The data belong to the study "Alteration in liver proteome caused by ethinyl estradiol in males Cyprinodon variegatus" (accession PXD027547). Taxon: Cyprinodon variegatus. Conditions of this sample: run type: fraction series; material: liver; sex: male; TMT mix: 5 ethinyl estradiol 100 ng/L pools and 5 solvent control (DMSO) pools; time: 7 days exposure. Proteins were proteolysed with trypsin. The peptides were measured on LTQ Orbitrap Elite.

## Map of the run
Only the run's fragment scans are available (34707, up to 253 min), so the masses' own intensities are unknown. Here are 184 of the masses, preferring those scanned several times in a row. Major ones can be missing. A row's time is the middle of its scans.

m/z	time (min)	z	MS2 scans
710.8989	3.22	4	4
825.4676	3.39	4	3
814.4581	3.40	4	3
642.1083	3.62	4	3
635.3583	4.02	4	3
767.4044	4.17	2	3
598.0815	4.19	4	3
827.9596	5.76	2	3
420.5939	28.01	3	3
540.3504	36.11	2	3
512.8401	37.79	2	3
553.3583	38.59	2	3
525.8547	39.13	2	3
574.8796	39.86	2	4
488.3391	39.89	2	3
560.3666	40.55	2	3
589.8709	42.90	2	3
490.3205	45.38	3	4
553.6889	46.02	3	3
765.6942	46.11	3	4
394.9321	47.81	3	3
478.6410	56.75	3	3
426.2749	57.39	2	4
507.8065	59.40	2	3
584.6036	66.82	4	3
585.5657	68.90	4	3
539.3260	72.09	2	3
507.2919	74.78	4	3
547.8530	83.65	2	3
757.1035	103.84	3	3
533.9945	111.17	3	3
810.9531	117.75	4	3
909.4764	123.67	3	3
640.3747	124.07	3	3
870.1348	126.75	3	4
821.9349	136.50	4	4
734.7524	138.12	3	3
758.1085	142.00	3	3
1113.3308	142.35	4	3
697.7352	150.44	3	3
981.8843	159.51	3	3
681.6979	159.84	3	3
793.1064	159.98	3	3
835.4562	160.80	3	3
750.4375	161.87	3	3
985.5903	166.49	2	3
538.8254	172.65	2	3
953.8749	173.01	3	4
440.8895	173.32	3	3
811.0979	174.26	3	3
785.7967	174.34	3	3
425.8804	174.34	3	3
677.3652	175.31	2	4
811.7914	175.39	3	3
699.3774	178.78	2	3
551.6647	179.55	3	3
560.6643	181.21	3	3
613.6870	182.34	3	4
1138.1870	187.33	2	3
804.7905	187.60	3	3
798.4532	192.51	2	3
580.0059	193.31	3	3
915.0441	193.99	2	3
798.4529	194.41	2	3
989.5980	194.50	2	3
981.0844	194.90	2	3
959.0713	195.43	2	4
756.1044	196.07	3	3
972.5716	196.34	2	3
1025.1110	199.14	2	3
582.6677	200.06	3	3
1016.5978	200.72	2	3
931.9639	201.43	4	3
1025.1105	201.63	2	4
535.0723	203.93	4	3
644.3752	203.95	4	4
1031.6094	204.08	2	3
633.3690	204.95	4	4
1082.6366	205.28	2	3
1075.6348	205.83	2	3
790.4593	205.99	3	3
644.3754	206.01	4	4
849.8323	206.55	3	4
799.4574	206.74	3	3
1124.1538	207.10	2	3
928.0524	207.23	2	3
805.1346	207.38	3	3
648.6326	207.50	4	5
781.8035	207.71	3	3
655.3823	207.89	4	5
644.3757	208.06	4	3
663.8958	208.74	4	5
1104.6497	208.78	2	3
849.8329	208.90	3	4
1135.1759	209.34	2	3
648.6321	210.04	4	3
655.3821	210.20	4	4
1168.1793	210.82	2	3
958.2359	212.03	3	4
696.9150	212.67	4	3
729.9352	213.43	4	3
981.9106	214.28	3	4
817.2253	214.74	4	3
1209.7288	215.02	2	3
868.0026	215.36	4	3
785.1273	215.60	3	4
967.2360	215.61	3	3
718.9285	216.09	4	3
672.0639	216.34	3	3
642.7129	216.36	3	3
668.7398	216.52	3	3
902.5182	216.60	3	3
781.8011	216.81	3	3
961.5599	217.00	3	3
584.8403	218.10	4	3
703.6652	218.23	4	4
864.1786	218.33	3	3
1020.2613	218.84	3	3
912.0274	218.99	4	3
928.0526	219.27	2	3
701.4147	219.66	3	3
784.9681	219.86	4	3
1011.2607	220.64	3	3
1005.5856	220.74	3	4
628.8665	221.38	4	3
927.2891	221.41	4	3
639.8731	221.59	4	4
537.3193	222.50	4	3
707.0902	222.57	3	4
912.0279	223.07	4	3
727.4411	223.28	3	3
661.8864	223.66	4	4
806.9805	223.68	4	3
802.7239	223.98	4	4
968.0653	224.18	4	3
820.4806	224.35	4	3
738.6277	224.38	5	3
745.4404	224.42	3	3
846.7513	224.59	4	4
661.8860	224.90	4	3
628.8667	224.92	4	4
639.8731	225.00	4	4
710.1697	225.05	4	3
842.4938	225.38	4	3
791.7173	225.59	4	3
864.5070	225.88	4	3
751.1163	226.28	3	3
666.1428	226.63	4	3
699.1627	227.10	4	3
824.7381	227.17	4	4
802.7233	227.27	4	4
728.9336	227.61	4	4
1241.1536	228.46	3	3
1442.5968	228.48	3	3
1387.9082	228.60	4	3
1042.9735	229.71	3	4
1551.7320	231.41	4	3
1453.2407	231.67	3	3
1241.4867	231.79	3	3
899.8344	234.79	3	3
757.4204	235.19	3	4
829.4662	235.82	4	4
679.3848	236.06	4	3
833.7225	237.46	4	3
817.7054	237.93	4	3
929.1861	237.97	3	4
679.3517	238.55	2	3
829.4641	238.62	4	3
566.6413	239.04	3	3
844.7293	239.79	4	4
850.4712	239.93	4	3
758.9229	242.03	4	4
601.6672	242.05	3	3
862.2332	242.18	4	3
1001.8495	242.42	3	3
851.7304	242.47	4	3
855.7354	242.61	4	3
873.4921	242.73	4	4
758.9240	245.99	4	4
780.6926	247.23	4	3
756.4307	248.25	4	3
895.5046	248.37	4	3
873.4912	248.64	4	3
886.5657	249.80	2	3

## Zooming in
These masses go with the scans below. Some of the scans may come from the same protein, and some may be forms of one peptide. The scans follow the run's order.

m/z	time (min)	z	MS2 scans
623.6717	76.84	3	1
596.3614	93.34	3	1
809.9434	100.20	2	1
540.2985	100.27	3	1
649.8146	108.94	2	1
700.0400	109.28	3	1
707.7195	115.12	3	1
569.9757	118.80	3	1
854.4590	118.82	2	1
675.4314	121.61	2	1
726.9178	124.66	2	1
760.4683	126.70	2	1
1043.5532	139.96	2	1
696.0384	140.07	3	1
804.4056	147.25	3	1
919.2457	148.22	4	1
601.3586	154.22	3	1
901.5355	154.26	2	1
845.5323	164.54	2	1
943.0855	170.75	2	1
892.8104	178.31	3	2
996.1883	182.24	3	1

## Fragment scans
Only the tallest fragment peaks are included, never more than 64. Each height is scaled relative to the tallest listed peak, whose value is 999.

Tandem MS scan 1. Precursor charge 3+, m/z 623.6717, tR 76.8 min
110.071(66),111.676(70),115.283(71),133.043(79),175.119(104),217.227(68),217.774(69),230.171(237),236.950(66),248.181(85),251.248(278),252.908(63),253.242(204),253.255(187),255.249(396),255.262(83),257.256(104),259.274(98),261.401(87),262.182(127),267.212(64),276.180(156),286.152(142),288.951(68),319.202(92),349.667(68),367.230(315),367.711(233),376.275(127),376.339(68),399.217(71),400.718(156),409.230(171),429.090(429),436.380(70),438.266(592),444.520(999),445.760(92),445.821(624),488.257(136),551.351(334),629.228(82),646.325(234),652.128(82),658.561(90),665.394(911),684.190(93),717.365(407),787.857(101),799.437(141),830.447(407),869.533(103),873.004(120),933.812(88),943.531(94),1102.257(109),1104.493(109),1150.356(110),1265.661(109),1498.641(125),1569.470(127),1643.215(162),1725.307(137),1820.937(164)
Peak labels: y1 +R (175.12); y4 +GQQ (488.26); y6 +SA (646.33); y7 +A (717.37); y8 +L (830.45); y9 +I (943.53); b1 +(tmt)-H (367.23); b2 +A (438.27); b3 +L (551.35); b3++ (276.18); b4 +N (665.39); y2-NH3 (286.15); H immonium (110.07); C(cam) immonium (133.04); cleaved tag (230.17)
Possible peptides:
1. (tmt)-HALNC(cam)TILASAGQQR (confidence 0.99)
Source protein: COP9 signalosome complex subunit 4 (A0A3Q2DDF2)

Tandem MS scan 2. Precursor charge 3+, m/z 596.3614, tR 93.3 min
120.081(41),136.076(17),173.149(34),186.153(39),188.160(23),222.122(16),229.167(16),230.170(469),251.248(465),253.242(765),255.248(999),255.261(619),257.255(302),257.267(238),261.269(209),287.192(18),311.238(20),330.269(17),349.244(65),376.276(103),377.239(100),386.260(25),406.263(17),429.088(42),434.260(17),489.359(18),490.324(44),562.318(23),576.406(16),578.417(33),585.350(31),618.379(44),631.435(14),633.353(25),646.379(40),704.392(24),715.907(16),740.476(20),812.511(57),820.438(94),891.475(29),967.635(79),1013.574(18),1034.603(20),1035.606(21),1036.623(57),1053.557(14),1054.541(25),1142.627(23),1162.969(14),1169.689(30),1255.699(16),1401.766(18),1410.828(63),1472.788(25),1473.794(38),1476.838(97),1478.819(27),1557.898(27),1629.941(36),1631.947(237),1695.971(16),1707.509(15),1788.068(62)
Peak labels: y1 +K(tmt) (376.28); y4 +AYK(tmt) (967.64); y6 +SD (1169.69); y6++ (585.35); y8 +LQ (1410.83); b1 +(tmt)-F (377.24); b2 +L (490.32); b3 +Q (618.38); b5 +SD (820.44); b6 +A (891.48); b7 +Y (1054.54); a1 (349.24); F immonium (120.08); Y immonium (136.08); cleaved tag (230.17)
Possible peptides:
1. (tmt)-FLQSDAYK(tmt)K(tmt) (confidence 0.90)
Source protein: Carotenoid-cleaving dioxygenase, mitochondrial (A0A3Q2DIA0)
Probably mixed in: (tmt)-GFQAALK(tmt), charge 2, m/z 596.88; its peaks: b2 (434.26); y2 (489.36); b3 (562.32); y4 (631.44); b4 (633.35); b5 (704.39)

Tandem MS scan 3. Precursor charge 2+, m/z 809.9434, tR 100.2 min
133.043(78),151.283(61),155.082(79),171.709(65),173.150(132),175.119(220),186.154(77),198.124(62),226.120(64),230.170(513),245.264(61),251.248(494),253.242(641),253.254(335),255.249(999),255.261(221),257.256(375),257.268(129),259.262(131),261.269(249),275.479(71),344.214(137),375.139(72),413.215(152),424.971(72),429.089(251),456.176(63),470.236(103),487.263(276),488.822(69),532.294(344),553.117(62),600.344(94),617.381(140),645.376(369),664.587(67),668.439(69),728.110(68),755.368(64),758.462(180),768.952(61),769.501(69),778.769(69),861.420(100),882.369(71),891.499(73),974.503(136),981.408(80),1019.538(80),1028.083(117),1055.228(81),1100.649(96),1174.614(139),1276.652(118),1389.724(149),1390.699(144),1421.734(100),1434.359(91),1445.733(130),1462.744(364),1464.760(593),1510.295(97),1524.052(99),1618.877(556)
Peak labels: y1 +R (175.12); y5 (487.26); y6 +I (600.34); y8 +C(cam)T (861.42); y9 +I (974.50); y11 +SI (1174.61); b1 +(tmt)-N (344.21); b3 +TS (532.29); b4 +I (645.38); b5 +I (758.46); b7 +C(cam)T (1019.54); y4-NH3 (413.22); y5-NH3 (470.24); a4 (617.38); precursor (1618.88); internal GPA (226.12); C(cam) immonium (133.04); cleaved tag (230.17)
Possible peptides:
1. (tmt)-NTSIIC(cam)TIGPASR (confidence 0.99)
Source protein: Pyruvate kinase (A0A3Q2CNI3)

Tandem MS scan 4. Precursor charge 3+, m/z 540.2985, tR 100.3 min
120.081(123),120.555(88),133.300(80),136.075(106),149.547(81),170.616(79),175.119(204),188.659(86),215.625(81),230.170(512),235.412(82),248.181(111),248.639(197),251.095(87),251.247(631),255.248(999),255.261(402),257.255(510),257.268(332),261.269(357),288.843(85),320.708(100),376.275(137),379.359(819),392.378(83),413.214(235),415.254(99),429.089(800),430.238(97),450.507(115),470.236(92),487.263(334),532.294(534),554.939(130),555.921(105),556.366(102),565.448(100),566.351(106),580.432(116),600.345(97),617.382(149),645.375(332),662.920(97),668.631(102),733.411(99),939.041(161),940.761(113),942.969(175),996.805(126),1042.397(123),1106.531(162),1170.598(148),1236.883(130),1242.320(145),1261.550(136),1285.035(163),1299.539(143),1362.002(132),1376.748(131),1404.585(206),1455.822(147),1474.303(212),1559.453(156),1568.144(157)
Same neutral mass as scan 3, in a different charge state and at about the same time. Recurring here: that scan's b3, b4, y1, y5 and y6.
Peak labels: y1 +R (175.12); y4 +PAS (430.24); y4++ (215.63); y5 +G (487.26); y6 +I (600.35); b3 +(tmt)-NTS (532.29); b4 +I (645.38); y4-NH3 (413.21); y5-NH3 (470.24); a4 (617.38); cleaved tag (230.17)
Possible peptides:
1. (tmt)-NTSIIC(cam)TIGPASR (confidence 0.99)
Source protein: Pyruvate kinase (A0A3Q2CNI3)

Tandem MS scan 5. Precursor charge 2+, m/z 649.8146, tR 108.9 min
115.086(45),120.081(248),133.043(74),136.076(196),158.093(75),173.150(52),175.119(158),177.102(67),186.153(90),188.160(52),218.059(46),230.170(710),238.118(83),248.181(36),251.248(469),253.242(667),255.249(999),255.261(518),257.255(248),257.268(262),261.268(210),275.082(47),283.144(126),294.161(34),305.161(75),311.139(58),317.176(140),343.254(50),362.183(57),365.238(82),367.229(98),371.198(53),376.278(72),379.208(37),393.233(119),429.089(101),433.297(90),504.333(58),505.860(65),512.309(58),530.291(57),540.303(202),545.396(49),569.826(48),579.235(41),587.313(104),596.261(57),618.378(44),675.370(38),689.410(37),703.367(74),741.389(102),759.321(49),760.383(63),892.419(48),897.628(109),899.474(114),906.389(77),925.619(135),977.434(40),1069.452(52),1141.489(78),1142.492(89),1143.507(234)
Peak labels: y1 +R (175.12); y3 +GF (379.21); y5 +GC(cam) (596.26); y6 +Y (759.32); y7 +F (906.39); b1 +(tmt)-Y (393.23); b2 +F (540.30); b3 +Y (703.37); b4 +G (760.38); b6 +C(cam)G (977.43); y1-NH3 (158.09); y2-NH3 (305.16); y3-NH3 (362.18); y5-NH3 (579.24); a1 (365.24); a2 (512.31); a3 (675.37); internal GC(cam)G (275.08); F immonium (120.08); C(cam) immonium (133.04); Y immonium (136.08); cleaved tag (230.17)
Possible peptides:
1. (tmt)-YFYGC(cam)GFR (confidence 0.99)
Source protein: Carotenoid-cleaving dioxygenase, mitochondrial (A0A3Q2DIA0)
Probably mixed in: (tmt)-HYGPGWLSMANAGK(tmt), charge 3, m/z 649.68; its peaks: y1 (376.28); y2 (433.30); y3 (504.33); b2 (530.29); b3 (587.31); y4 (618.38); y5 (689.41); b5 (741.39)

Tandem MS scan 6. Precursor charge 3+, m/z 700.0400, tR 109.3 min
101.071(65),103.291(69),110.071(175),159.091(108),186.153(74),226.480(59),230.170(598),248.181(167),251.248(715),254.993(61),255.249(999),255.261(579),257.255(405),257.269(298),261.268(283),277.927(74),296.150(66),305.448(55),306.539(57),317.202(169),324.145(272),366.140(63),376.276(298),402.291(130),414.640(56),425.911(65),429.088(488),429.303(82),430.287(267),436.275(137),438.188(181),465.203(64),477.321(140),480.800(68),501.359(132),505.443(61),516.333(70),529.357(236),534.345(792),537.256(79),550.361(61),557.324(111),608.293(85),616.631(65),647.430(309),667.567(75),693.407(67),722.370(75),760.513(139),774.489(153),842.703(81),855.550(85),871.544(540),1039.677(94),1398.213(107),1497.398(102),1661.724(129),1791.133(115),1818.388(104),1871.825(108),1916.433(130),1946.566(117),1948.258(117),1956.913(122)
Peak labels: y1 +K(tmt) (376.28); y2 +T (477.32); y3 +G (534.35); y4 +L (647.43); y5 +L (760.51); b2 +WH (324.15); b3 +N (438.19); b4 +V (537.26); b5 +A (608.29); y3-H2O (516.33); a2 (296.15); Q immonium (101.07); H immonium (110.07); W immonium (159.09); cleaved tag (230.17)
Possible peptides:
1. WHNVAGWTGQGGSLLGTK(tmt) (confidence 0.99)
Source protein: ATP-dependent 6-phosphofructokinase (A0A3Q2GNP6)

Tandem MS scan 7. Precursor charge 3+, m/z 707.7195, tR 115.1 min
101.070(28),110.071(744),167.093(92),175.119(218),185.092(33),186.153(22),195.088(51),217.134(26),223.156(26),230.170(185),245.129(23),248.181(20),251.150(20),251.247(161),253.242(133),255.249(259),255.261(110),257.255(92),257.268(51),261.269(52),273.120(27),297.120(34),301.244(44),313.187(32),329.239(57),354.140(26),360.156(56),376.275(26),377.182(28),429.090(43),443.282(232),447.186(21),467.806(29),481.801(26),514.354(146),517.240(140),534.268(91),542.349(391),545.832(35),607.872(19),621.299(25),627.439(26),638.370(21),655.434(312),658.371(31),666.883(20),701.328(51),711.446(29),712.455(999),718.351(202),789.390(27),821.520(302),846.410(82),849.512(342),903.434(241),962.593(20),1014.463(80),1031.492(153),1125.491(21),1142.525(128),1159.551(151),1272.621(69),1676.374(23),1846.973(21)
Peak labels: y1 +R (175.12); y4 +PFD (534.27); y5 +S (621.30); y6 +P (718.35); y7 +A (789.39); y8 +G (846.41); y9 +G (903.43); y10 +Q (1031.49); y11 +Q (1159.55); y12 +L (1272.62); b1 +(tmt)-V (329.24); b2 +N (443.28); b3 +V (542.35); b4 +L (655.43); b5 +G (712.46); b6 +H (849.51); b7 +L (962.59); b7++ (481.80); b8++ +Q (545.83); b10++ +QG (638.37); b11++ +G (666.88); y2-NH3 (273.12); y4-NH3 (517.24); y6-NH3 (701.33); y10-NH3 (1014.46); y11-NH3 (1142.53); b11-NH3++ (658.37); a1 (301.24); a3 (514.35); a4 (627.44); a6 (821.52); internal GH-CO (167.09); internal PS (185.09); internal GH (195.09); internal PF-CO (217.13); internal HL-CO (223.16); internal PF (245.13); internal HL (251.15); internal PFD (360.16); internal SPFD (447.19); Q immonium (101.07); H immonium (110.07); cleaved tag (230.17)
Possible peptides:
1. (tmt)-VNVLGHLQQGGAPSPFDR (confidence 0.99)
Source protein: ATP-dependent 6-phosphofructokinase (A0A3Q2GNP6)

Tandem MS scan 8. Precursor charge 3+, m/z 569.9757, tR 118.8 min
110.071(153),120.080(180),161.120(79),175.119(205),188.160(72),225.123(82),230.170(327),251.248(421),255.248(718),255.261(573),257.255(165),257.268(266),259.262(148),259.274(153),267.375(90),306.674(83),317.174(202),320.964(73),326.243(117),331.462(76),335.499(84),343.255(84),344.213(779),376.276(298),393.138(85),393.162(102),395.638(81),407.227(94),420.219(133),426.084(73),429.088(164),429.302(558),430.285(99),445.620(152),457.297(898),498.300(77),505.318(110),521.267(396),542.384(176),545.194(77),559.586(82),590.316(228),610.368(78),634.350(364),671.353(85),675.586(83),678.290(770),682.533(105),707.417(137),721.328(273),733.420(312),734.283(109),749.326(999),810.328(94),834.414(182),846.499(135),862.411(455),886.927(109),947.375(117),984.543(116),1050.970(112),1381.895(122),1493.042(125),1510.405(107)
Peak labels: y1 +R (175.12); y4 +TSG (420.22); y5 +T (521.27); y6 +L (634.35); y7 +V (733.42); y8 +I (846.50); b4 (678.29); b5 +A (749.33); b6 +I (862.41); a5 (721.33); a6 (834.41); internal IIV (326.24); cleaved tag (230.17)
Possible peptides:
1. (tmt)-C(cam)C(cam)AGAIIVLTTSGR (confidence 0.99)
Source protein: Pyruvate kinase (A0A3Q2CNI3)

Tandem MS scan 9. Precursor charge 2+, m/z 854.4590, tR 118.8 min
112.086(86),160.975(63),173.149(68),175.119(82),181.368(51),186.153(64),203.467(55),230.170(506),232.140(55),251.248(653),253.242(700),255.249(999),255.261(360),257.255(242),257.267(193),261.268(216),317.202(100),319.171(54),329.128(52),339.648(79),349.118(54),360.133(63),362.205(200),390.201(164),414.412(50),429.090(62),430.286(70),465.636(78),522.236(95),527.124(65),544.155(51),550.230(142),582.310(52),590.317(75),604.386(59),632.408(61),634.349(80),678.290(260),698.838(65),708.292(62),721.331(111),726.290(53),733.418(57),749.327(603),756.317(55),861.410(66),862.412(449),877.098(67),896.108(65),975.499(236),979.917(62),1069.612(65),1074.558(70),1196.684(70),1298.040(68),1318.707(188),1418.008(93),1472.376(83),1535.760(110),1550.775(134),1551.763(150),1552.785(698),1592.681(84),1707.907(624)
The same neutral mass as scan 8, in a different charge state and at about the same time. The peaks in common include scan 8's b4, b5, b6, y1, y6 and y7.
Peak labels: y1 +R (175.12); y2 +G (232.14); y3 +S (319.17); y6 +LTT (634.35); y7 +V (733.42); y13 (1318.71); b1 +(tmt)-C(cam) (390.20); b2 +C(cam) (550.23); b4 +AG (678.29); b5 +A (749.33); b6 +I (862.41); b7 +I (975.50); b8 +V (1074.56); a1 (362.21); a2 (522.24); a5 (721.33); precursor (1707.91); internal C(cam)AGA (360.13); R-NH3 immonium (112.09); cleaved tag (230.17)
Possible peptides:
1. (tmt)-C(cam)C(cam)AGAIIVLTTSGR (confidence 0.99)
Source protein: Pyruvate kinase (A0A3Q2CNI3)

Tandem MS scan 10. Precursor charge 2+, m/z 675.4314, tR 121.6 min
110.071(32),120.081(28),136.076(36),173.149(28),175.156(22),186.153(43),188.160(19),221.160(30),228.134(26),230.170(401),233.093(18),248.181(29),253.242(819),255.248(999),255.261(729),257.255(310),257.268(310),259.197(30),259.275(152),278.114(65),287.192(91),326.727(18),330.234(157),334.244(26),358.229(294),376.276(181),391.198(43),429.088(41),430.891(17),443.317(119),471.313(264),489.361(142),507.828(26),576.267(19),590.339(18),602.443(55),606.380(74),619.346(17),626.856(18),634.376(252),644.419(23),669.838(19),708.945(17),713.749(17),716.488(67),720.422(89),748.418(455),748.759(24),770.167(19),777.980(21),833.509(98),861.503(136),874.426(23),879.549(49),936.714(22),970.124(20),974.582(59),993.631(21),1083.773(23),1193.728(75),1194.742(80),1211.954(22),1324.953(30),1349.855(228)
Peak labels: y1 +K(tmt) (376.28); y2 +I (489.36); y3 +I (602.44); y4 +N (716.49); y5 +Y (879.55); b1 +(tmt)-G (287.19); b2 +A (358.23); b3 +L (471.31); b4 +Y (634.38); b5 +N (748.42); b6 +I (861.50); b7 +I (974.58); a1 (259.20); a2 (330.23); a3 (443.32); a4 (606.38); a5 (720.42); a6 (833.51); precursor (1349.86); internal LYN (391.20); Y immonium (136.08); cleaved tag (230.17)
Possible peptides:
1. (tmt)-GALYNIIK(tmt) (confidence 0.99)
Source protein: Carotenoid-cleaving dioxygenase, mitochondrial (A0A3Q2DIA0)

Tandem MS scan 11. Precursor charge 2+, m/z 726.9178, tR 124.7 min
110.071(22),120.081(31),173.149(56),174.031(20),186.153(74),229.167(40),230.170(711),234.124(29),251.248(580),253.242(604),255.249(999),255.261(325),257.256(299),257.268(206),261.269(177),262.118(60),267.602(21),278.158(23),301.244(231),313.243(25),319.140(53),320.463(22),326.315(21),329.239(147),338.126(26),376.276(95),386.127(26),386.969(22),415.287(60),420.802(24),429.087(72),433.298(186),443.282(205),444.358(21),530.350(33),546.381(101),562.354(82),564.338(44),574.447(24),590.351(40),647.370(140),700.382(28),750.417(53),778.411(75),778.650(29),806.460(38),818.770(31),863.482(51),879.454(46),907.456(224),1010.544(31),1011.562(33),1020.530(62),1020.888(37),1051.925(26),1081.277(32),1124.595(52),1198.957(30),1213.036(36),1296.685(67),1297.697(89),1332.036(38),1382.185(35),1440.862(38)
Peak labels: y1 +K(tmt) (376.28); y2 +G (433.30); y3 +I (546.38); y5 +ME (806.46); y6 +G (863.48); y7 +F (1010.54); y8 +N (1124.60); b1 +(tmt)-V (329.24); b2 +N (443.28); b3 +F (590.35); b4 +G (647.37); b5 +M (778.41); b6 +E (907.46); b7 +I (1020.53); a1 (301.24); a2 (415.29); a3 (562.35); a5 (750.42); a6 (879.45); internal NFG (319.14); F immonium (120.08); cleaved tag (230.17)
Possible peptides:
1. (tmt)-VNFGMEIGK(tmt) (confidence 0.99)
Source protein: Pyruvate kinase (A0A3Q2CNI3)

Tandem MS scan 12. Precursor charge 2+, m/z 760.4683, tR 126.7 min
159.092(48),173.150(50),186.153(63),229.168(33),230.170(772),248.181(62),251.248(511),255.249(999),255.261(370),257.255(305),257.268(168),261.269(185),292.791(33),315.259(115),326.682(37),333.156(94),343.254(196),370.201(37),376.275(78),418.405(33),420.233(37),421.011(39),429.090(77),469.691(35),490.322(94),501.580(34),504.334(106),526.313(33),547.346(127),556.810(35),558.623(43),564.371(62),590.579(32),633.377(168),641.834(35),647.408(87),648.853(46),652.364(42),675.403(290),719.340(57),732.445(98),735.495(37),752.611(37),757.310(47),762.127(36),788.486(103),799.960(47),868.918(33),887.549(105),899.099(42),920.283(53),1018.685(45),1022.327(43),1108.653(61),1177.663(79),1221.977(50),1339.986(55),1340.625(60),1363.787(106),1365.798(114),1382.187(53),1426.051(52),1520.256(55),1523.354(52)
Peak labels: y1 +K(tmt) (376.28); y2 +Q (504.33); y3 +E (633.38); y4 +V (732.45); b1 +(tmt)-L (343.25); b2 +F (490.32); b3 +G (547.35); b4 +Q (675.40); b5 +I (788.49); b6 +V (887.55); a1 (315.26); a4 (647.41); internal FGQ (333.16); cleaved tag (230.17)
Possible peptides:
1. (tmt)-LFGQIVEQK(tmt) (confidence 0.99)
Source protein: D-amino-acid oxidase (A0A3Q2DJQ6)

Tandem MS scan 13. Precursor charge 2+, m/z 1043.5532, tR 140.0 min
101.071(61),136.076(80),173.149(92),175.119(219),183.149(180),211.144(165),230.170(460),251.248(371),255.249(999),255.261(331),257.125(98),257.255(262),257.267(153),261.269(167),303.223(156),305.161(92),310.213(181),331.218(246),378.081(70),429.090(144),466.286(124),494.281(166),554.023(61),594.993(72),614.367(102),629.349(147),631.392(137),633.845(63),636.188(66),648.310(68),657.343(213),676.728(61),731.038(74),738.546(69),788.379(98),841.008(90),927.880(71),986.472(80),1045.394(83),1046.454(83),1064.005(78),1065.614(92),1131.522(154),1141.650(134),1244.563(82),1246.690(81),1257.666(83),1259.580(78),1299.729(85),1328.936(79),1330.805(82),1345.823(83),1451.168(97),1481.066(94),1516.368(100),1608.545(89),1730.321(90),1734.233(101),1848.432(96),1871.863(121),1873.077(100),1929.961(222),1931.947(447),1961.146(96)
Peak labels: y1 +R (175.12); y5 (631.39); b1 +(tmt)-T (331.22); b2 +Y (494.28); b3 +Y (657.34); b4 +M (788.38); b9 (1259.58); y2-NH3 (305.16); y5-NH3 (614.37); a1 (303.22); a2 (466.29); a3 (629.35); internal AGQ (257.13); internal VPI (310.21); Q immonium (101.07); Y immonium (136.08); cleaved tag (230.17)
Possible peptides:
1. (tmt)-TYYMSAGQQPVPIVFR (confidence 0.99)
Source protein: Pyruvate dehydrogenase E1 component subunit beta (A0A3Q2DJD7)

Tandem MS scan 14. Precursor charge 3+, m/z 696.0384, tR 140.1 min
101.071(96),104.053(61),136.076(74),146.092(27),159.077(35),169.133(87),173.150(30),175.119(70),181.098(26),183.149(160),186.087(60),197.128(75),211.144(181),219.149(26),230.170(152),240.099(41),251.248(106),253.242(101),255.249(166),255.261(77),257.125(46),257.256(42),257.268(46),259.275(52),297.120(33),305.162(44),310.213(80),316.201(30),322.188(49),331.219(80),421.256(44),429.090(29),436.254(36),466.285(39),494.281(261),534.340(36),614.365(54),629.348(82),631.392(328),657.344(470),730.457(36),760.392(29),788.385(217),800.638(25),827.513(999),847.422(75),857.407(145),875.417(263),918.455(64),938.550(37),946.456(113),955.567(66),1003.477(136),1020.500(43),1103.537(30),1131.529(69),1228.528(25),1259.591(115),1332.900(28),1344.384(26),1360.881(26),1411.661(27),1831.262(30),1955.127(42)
The same neutral mass as scan 13, in a different charge state and at about the same time. Recurring here: that scan's b1, b2, b3, b4, b9, y1 and y5.
Peak labels: y1 +R (175.12); y2 +F (322.19); y3 +V (421.26); y4 +I (534.34); y5 +P (631.39); y5++ (316.20); y6 +V (730.46); y7 +P (827.51); y8 +Q (955.57); b1 +(tmt)-T (331.22); b2 +Y (494.28); b3 +Y (657.34); b4 +M (788.39); b5 +S (875.42); b6 +A (946.46); b7 +G (1003.48); b8 +Q (1131.53); b9 +Q (1259.59); y2-NH3 (305.16); y5-NH3 (614.37); y8-NH3 (938.55); b5-H2O (857.41); a2 (466.29); a3 (629.35); a4 (760.39); a5 (847.42); a6 (918.46); a8 (1103.54); internal SA (159.08); internal PV-CO (169.13); internal PI-CO (183.15); internal GQ (186.09); internal PV (197.13); internal PI (211.14); internal QQ (257.13); internal VPI (310.21); Q immonium (101.07); M immonium (104.05); Y immonium (136.08); cleaved tag (230.17)
Possible peptides:
1. (tmt)-TYYMSAGQQPVPIVFR (confidence 0.99)
Source protein: Pyruvate dehydrogenase E1 component subunit beta (A0A3Q2DJD7)

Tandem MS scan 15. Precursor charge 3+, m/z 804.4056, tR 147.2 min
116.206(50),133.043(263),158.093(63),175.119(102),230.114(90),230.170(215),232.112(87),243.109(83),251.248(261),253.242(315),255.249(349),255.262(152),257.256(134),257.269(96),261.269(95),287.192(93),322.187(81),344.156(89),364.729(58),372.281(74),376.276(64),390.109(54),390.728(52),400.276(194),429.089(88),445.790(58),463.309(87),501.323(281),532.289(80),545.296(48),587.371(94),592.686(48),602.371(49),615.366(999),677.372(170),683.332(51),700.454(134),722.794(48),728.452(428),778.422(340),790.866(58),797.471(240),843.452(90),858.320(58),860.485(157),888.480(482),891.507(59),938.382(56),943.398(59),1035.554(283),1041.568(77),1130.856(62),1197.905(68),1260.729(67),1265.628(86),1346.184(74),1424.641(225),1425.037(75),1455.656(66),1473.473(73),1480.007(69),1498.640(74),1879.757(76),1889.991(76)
Peak labels: y1 +R (175.12); y2 +F (322.19); y6 (677.37); y7 +T (778.42); y8 +L (891.51); y10 +GS (1035.55); b1 +(tmt)-G (287.19); b2 +I (400.28); b3 +T (501.32); b4 +N (615.37); b5 +L (728.45); b6 +C(cam) (888.48); y1-NH3 (158.09); y4-NH3 (532.29); a2 (372.28); a4 (587.37); a5 (700.45); a6 (860.49); internal TGA (230.11); internal GAN (243.11); internal TGAN (344.16); internal C(cam)GGD (390.11); C(cam) immonium (133.04); cleaved tag (230.17)
Possible peptides:
1. (tmt)-GITNLC(cam)VC(cam)GGDGSLTGANIFR (confidence 0.99)
Source protein: ATP-dependent 6-phosphofructokinase (A0A3Q2GNP6)

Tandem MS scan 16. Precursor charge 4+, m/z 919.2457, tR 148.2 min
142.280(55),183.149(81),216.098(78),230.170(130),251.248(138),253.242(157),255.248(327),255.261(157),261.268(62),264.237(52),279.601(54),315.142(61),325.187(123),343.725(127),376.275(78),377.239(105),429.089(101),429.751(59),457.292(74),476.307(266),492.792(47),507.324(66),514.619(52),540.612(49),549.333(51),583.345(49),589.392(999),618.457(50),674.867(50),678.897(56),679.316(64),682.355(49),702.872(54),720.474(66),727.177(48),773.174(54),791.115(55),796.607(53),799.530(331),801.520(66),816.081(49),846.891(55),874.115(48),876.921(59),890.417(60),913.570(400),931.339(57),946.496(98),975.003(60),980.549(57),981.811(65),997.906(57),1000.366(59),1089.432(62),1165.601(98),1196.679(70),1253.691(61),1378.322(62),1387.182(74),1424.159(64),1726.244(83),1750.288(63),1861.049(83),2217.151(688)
Peak labels: y1 +K(tmt) (376.28); y9 (1165.60); y15++ (946.50); y18 +PLD (2217.15); b1 +(tmt)-F (377.24); b2 +V (476.31); b3 +L (589.39); b5 +PL (799.53); b6 +N (913.57); y11-H2O++ (702.87); internal TN (216.10); internal PLN (325.19); cleaved tag (230.17)
Possible peptides:
1. (tmt)-FVLPLNVTNETPLDQNLNTRPSSSATC(cam)VK(tmt) (confidence 0.90)
Source protein: Carotenoid-cleaving dioxygenase, mitochondrial (A0A3Q2DIA0)

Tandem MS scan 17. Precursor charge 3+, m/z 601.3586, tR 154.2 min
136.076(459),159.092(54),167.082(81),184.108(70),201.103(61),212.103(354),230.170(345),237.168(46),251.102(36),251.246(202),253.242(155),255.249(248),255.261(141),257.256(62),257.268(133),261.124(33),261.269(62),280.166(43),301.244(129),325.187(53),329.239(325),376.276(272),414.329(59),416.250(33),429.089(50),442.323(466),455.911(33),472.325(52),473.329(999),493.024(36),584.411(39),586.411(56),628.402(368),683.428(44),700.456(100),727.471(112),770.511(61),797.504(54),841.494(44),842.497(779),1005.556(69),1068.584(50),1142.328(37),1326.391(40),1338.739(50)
Peak labels: y1 +K(tmt) (376.28); y2 +P (473.33); y2++ (237.17); y3 +L (586.41); y4 +N (700.46); y5 +P (797.50); b1 +(tmt)-V (329.24); b2 +I (442.32); b3 +W (628.40); b4 +V (727.47); b5 +D (842.50); b6 +Y (1005.56); y4-NH3 (683.43); a1 (301.24); a2 (414.33); internal PN-CO (184.11); internal PN (212.10); internal YP (261.12); internal PNL (325.19); Y immonium (136.08); W immonium (159.09); cleaved tag (230.17)
Possible peptides:
1. (tmt)-VIWVDYPNLPK(tmt) (confidence 0.99)
Source protein: Pyruvate kinase (A0A3Q2CNI3)

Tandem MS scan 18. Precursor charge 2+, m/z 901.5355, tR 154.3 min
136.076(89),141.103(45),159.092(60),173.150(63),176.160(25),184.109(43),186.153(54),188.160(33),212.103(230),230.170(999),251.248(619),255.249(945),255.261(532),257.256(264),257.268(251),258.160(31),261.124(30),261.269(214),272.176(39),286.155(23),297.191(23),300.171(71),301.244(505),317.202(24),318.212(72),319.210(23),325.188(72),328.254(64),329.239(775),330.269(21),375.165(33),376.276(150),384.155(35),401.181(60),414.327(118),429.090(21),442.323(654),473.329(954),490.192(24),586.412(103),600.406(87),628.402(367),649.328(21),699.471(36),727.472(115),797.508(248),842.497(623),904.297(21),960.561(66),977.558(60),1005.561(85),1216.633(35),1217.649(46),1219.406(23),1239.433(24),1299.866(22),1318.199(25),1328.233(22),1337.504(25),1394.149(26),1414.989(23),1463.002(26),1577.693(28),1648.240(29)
The same neutral mass as scan 17, in a different charge state and at about the same time. Shared peaks include scan 17's b3, b4, b5, b6, y1, y2, y3 and y5.
Peak labels: y1 +K(tmt) (376.28); y2 +P (473.33); y3 +L (586.41); y5 +PN (797.51); b1 +(tmt)-V (329.24); b2 +I (442.32); b3 +W (628.40); b4 +V (727.47); b5 +D (842.50); b6 +Y (1005.56); a1 (301.24); a2 (414.33); a3 (600.41); a4 (699.47); internal PN-CO (184.11); internal PN (212.10); internal WV-CO (258.16); internal YP (261.12); internal IW-CO (272.18); internal WV (286.16); internal IW (300.17); internal PNL (325.19); internal YPN (375.17); internal WVD (401.18); internal DYPN (490.19); Y immonium (136.08); W immonium (159.09); cleaved tag (230.17)
Possible peptides:
1. (tmt)-VIWVDYPNLPK(tmt) (confidence 0.99)
Source protein: Pyruvate kinase (A0A3Q2CNI3)

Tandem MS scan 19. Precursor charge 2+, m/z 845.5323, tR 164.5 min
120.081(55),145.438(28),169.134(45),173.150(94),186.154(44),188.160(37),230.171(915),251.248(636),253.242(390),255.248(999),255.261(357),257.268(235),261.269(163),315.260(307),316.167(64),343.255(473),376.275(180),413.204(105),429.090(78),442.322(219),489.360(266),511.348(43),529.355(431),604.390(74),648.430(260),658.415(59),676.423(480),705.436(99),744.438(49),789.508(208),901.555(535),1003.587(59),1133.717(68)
Peak labels: y1 +K(tmt) (376.28); y2 +L (489.36); y3 +D (604.39); y4 +T (705.44); y6 +PV (901.56); b1 +(tmt)-I (343.26); b2 +V (442.32); b3 +S (529.36); b4 +F (676.42); b5 +I (789.51); b3-H2O (511.35); b4-H2O (658.42); a1 (315.26); a4 (648.43); internal PVTD (413.20); F immonium (120.08); cleaved tag (230.17)
Possible peptides:
1. (tmt)-IVSFIPVTDLK(tmt) (confidence 0.99)
Source protein: ATP-dependent 6-phosphofructokinase (A0A3Q2GNP6)

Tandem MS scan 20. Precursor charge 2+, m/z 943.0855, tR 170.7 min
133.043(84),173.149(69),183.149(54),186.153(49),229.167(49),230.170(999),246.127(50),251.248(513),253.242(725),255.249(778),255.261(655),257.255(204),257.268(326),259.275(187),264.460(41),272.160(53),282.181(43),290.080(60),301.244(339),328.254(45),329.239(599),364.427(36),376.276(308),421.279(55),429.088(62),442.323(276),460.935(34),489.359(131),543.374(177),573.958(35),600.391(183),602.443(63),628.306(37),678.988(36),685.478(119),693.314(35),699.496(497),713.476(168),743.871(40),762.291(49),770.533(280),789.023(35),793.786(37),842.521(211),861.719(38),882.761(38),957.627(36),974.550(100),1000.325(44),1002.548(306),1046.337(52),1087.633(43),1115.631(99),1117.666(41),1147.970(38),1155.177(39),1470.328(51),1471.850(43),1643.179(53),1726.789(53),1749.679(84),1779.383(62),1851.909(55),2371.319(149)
Peak labels: y1 +K(tmt) (376.28); y2 +I (489.36); y3 +L (602.44); y4 +P (699.50); y5 +A (770.53); b1 +(tmt)-V (329.24); b2 +I (442.32); b3 +T (543.37); b4 +G (600.39); b5 +L (713.48); b6 +E (842.52); b7 +C(cam) (1002.55); b8 +I (1115.63); a1 (301.24); a5 (685.48); a7 (974.55); a8 (1087.63); internal ITG (272.16); internal IAP (282.18); C(cam) immonium (133.04); cleaved tag (230.17)
Possible peptides:
1. (tmt)-VITGLEC(cam)IAPLIK(tmt) (confidence 0.99)
Source protein: Carotenoid-cleaving dioxygenase, mitochondrial (A0A3Q2DIA0)

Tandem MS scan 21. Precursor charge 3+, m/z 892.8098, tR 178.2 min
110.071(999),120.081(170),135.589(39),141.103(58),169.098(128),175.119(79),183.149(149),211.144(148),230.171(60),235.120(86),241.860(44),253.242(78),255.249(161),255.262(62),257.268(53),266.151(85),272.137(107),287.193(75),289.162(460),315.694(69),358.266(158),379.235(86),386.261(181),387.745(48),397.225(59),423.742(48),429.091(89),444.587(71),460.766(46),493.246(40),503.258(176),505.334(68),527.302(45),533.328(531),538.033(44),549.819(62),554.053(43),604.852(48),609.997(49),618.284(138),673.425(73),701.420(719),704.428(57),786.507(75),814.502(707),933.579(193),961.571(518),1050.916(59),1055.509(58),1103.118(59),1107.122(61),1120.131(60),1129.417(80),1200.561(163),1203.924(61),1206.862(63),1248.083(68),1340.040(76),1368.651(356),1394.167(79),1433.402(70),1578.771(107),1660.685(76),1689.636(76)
Peak labels: y1 +R (175.12); y2 +N (289.16); y4 +VD (503.26); y5 +D (618.28); y10 (1200.56); y12 +PA (1368.65); b1 +(tmt)-G (287.19); b2 +V (386.26); b3 +F (533.33); b5 +PA (701.42); b6 +L (814.50); b7 +F (961.57); b8++ +H (549.82); y2-NH3 (272.14); a2 (358.27); a3 (505.33); a5 (673.43); a6 (786.51); a7 (933.58); internal PA-CO (141.10); internal PA (169.10); internal PL-CO (183.15); internal PL (211.14); internal HP (235.12); internal PAP (266.15); internal PLPA (379.24); internal PIW (397.23); H immonium (110.07); F immonium (120.08); cleaved tag (230.17)
Possible peptides:
1. (tmt)-GVFPALFHPLPAPIWADDVDNR (confidence 0.99)
Source protein: Pyruvate kinase (A0A3Q2CNI3)

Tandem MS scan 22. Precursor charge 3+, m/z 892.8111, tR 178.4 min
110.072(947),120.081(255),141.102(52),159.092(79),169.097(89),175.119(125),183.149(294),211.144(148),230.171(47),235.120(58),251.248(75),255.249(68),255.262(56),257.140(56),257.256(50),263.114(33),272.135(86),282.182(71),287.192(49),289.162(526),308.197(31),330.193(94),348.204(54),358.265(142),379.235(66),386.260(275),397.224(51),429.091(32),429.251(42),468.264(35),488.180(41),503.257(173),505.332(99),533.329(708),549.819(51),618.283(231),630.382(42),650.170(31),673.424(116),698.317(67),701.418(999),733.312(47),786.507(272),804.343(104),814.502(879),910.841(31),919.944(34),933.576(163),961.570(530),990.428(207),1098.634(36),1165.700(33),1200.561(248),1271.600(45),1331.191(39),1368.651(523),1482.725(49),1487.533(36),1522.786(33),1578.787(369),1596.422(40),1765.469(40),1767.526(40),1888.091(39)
The same precursor as scan 21 and at about the same time. Shared peaks include that scan's b7, b8++, y1, y2, y4, y5, y10 and y12.
Peak labels: y1 +R (175.12); y2 +N (289.16); y4 +VD (503.26); y5 +D (618.28); y6 +D (733.31); y7 +A (804.34); y8 +W (990.43); y10 +PI (1200.56); y11 +A (1271.60); y12 +P (1368.65); y14 +PL (1578.79); b1 +(tmt)-G (287.19); b2 +V (386.26); b3 +F (533.33); b4 +P (630.38); b5 +A (701.42); b6 +L (814.50); b7 +F (961.57); b8 +H (1098.63); b8++ (549.82); y2-NH3 (272.14); a2 (358.27); a3 (505.33); a5 (673.42); a6 (786.51); a7 (933.58); internal PA-CO (141.10); internal PA (169.10); internal PL-CO (183.15); internal PL (211.14); internal HP (235.12); internal PAL (282.18); internal PLP (308.20); internal HPL (348.20); internal PLPA (379.24); internal PIW (397.22); internal FPAL (429.25); internal APIW (468.26); internal WADD (488.18); internal PIWADD (698.32); H immonium (110.07); F immonium (120.08); W immonium (159.09); cleaved tag (230.17)
Possible peptides:
1. (tmt)-GVFPALFHPLPAPIWADDVDNR (confidence 0.99)
Source protein: Pyruvate kinase (A0A3Q2CNI3)

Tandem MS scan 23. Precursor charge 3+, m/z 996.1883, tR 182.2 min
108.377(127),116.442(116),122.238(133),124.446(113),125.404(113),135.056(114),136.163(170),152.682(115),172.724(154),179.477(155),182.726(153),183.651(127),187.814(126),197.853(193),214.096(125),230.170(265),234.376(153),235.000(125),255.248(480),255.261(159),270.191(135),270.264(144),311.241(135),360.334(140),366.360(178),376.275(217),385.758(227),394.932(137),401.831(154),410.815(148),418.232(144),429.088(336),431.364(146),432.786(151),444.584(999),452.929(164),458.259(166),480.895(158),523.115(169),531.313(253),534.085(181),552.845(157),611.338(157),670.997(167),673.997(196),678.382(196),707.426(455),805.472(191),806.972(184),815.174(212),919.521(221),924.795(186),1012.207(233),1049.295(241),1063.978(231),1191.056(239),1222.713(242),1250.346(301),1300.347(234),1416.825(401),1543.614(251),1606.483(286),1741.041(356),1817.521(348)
Peak labels: y1 +K(tmt) (376.28); y4 +PSF (707.43); b2 +(tmt)-MG (418.23); b3 +I (531.31); b4 +F (678.38); b6 +LQ (919.52); y6-H2O++ (458.26); cleaved tag (230.17)
Possible peptides:
1. (tmt)-MGIFLQSGYNLC(cam)TEPLPEPSFK(tmt) (confidence 0.70)
2. something else (confidence 0.30)
Source protein: D-amino-acid oxidase (A0A3Q2DJQ6), if the peptide is right

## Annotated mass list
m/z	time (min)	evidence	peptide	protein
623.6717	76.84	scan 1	(tmt)-HALNC(cam)TILASAGQQR	COP9 signalosome complex subunit 4 (A0A3Q2DDF2)
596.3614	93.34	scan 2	(tmt)-FLQSDAYK(tmt)K(tmt)	Carotenoid-cleaving dioxygenase, mitochondrial (A0A3Q2DIA0)
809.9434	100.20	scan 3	(tmt)-NTSIIC(cam)TIGPASR	Pyruvate kinase (A0A3Q2CNI3)
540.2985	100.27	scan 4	(tmt)-NTSIIC(cam)TIGPASR	Pyruvate kinase (A0A3Q2CNI3)
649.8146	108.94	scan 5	(tmt)-YFYGC(cam)GFR	Carotenoid-cleaving dioxygenase, mitochondrial (A0A3Q2DIA0)
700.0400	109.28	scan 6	WHNVAGWTGQGGSLLGTK(tmt)	ATP-dependent 6-phosphofructokinase (A0A3Q2GNP6)
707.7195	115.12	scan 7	(tmt)-VNVLGHLQQGGAPSPFDR	ATP-dependent 6-phosphofructokinase (A0A3Q2GNP6)
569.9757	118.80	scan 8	(tmt)-C(cam)C(cam)AGAIIVLTTSGR	Pyruvate kinase (A0A3Q2CNI3)
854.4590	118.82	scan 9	(tmt)-C(cam)C(cam)AGAIIVLTTSGR	Pyruvate kinase (A0A3Q2CNI3)
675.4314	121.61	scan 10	(tmt)-GALYNIIK(tmt)	Carotenoid-cleaving dioxygenase, mitochondrial (A0A3Q2DIA0)
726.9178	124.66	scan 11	(tmt)-VNFGMEIGK(tmt)	Pyruvate kinase (A0A3Q2CNI3)
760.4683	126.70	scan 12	(tmt)-LFGQIVEQK(tmt)	D-amino-acid oxidase (A0A3Q2DJQ6)
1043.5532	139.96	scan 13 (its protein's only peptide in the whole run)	(tmt)-TYYMSAGQQPVPIVFR	Pyruvate dehydrogenase E1 component subunit beta (A0A3Q2DJD7) (rests on one peptide)
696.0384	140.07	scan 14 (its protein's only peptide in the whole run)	(tmt)-TYYMSAGQQPVPIVFR	Pyruvate dehydrogenase E1 component subunit beta (A0A3Q2DJD7) (rests on one peptide)
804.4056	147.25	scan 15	(tmt)-GITNLC(cam)VC(cam)GGDGSLTGANIFR	ATP-dependent 6-phosphofructokinase (A0A3Q2GNP6)
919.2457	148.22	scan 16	(tmt)-FVLPLNVTNETPLDQNLNTRPSSSATC(cam)VK(tmt)	Carotenoid-cleaving dioxygenase, mitochondrial (A0A3Q2DIA0)
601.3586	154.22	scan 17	(tmt)-VIWVDYPNLPK(tmt)	Pyruvate kinase (A0A3Q2CNI3)
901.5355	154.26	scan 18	(tmt)-VIWVDYPNLPK(tmt)	Pyruvate kinase (A0A3Q2CNI3)
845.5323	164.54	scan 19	(tmt)-IVSFIPVTDLK(tmt)	ATP-dependent 6-phosphofructokinase (A0A3Q2GNP6)
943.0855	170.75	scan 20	(tmt)-VITGLEC(cam)IAPLIK(tmt)	Carotenoid-cleaving dioxygenase, mitochondrial (A0A3Q2DIA0)
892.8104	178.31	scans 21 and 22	(tmt)-GVFPALFHPLPAPIWADDVDNR	Pyruvate kinase (A0A3Q2CNI3)
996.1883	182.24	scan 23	(tmt)-MGIFLQSGYNLC(cam)TEPLPEPSFK(tmt) (uncertain)	D-amino-acid oxidase (A0A3Q2DJQ6), if the peptide is right

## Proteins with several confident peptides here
- Scans 2, 5, 10, 16 and 20: 5 peptides of Carotenoid-cleaving dioxygenase, mitochondrial (A0A3Q2DIA0). These scans cover residues 22-34, 100-108, 217-224, 382-410 and 451-458 of its 551 residues.
- Scans 3, 4, 8, 9, 11, 17, 18, 21 and 22: 5 peptides of Pyruvate kinase (A0A3Q2CNI3). These scans cover residues 56-68, 168-178, 436-449 and 481-511 of its 544 residues.
- Scans 6, 7, 15 and 19: 4 peptides of ATP-dependent 6-phosphofructokinase (A0A3Q2GNP6). These scans cover residues 109-129, 452-469, 655-672 and 716-726 of its 780 residues.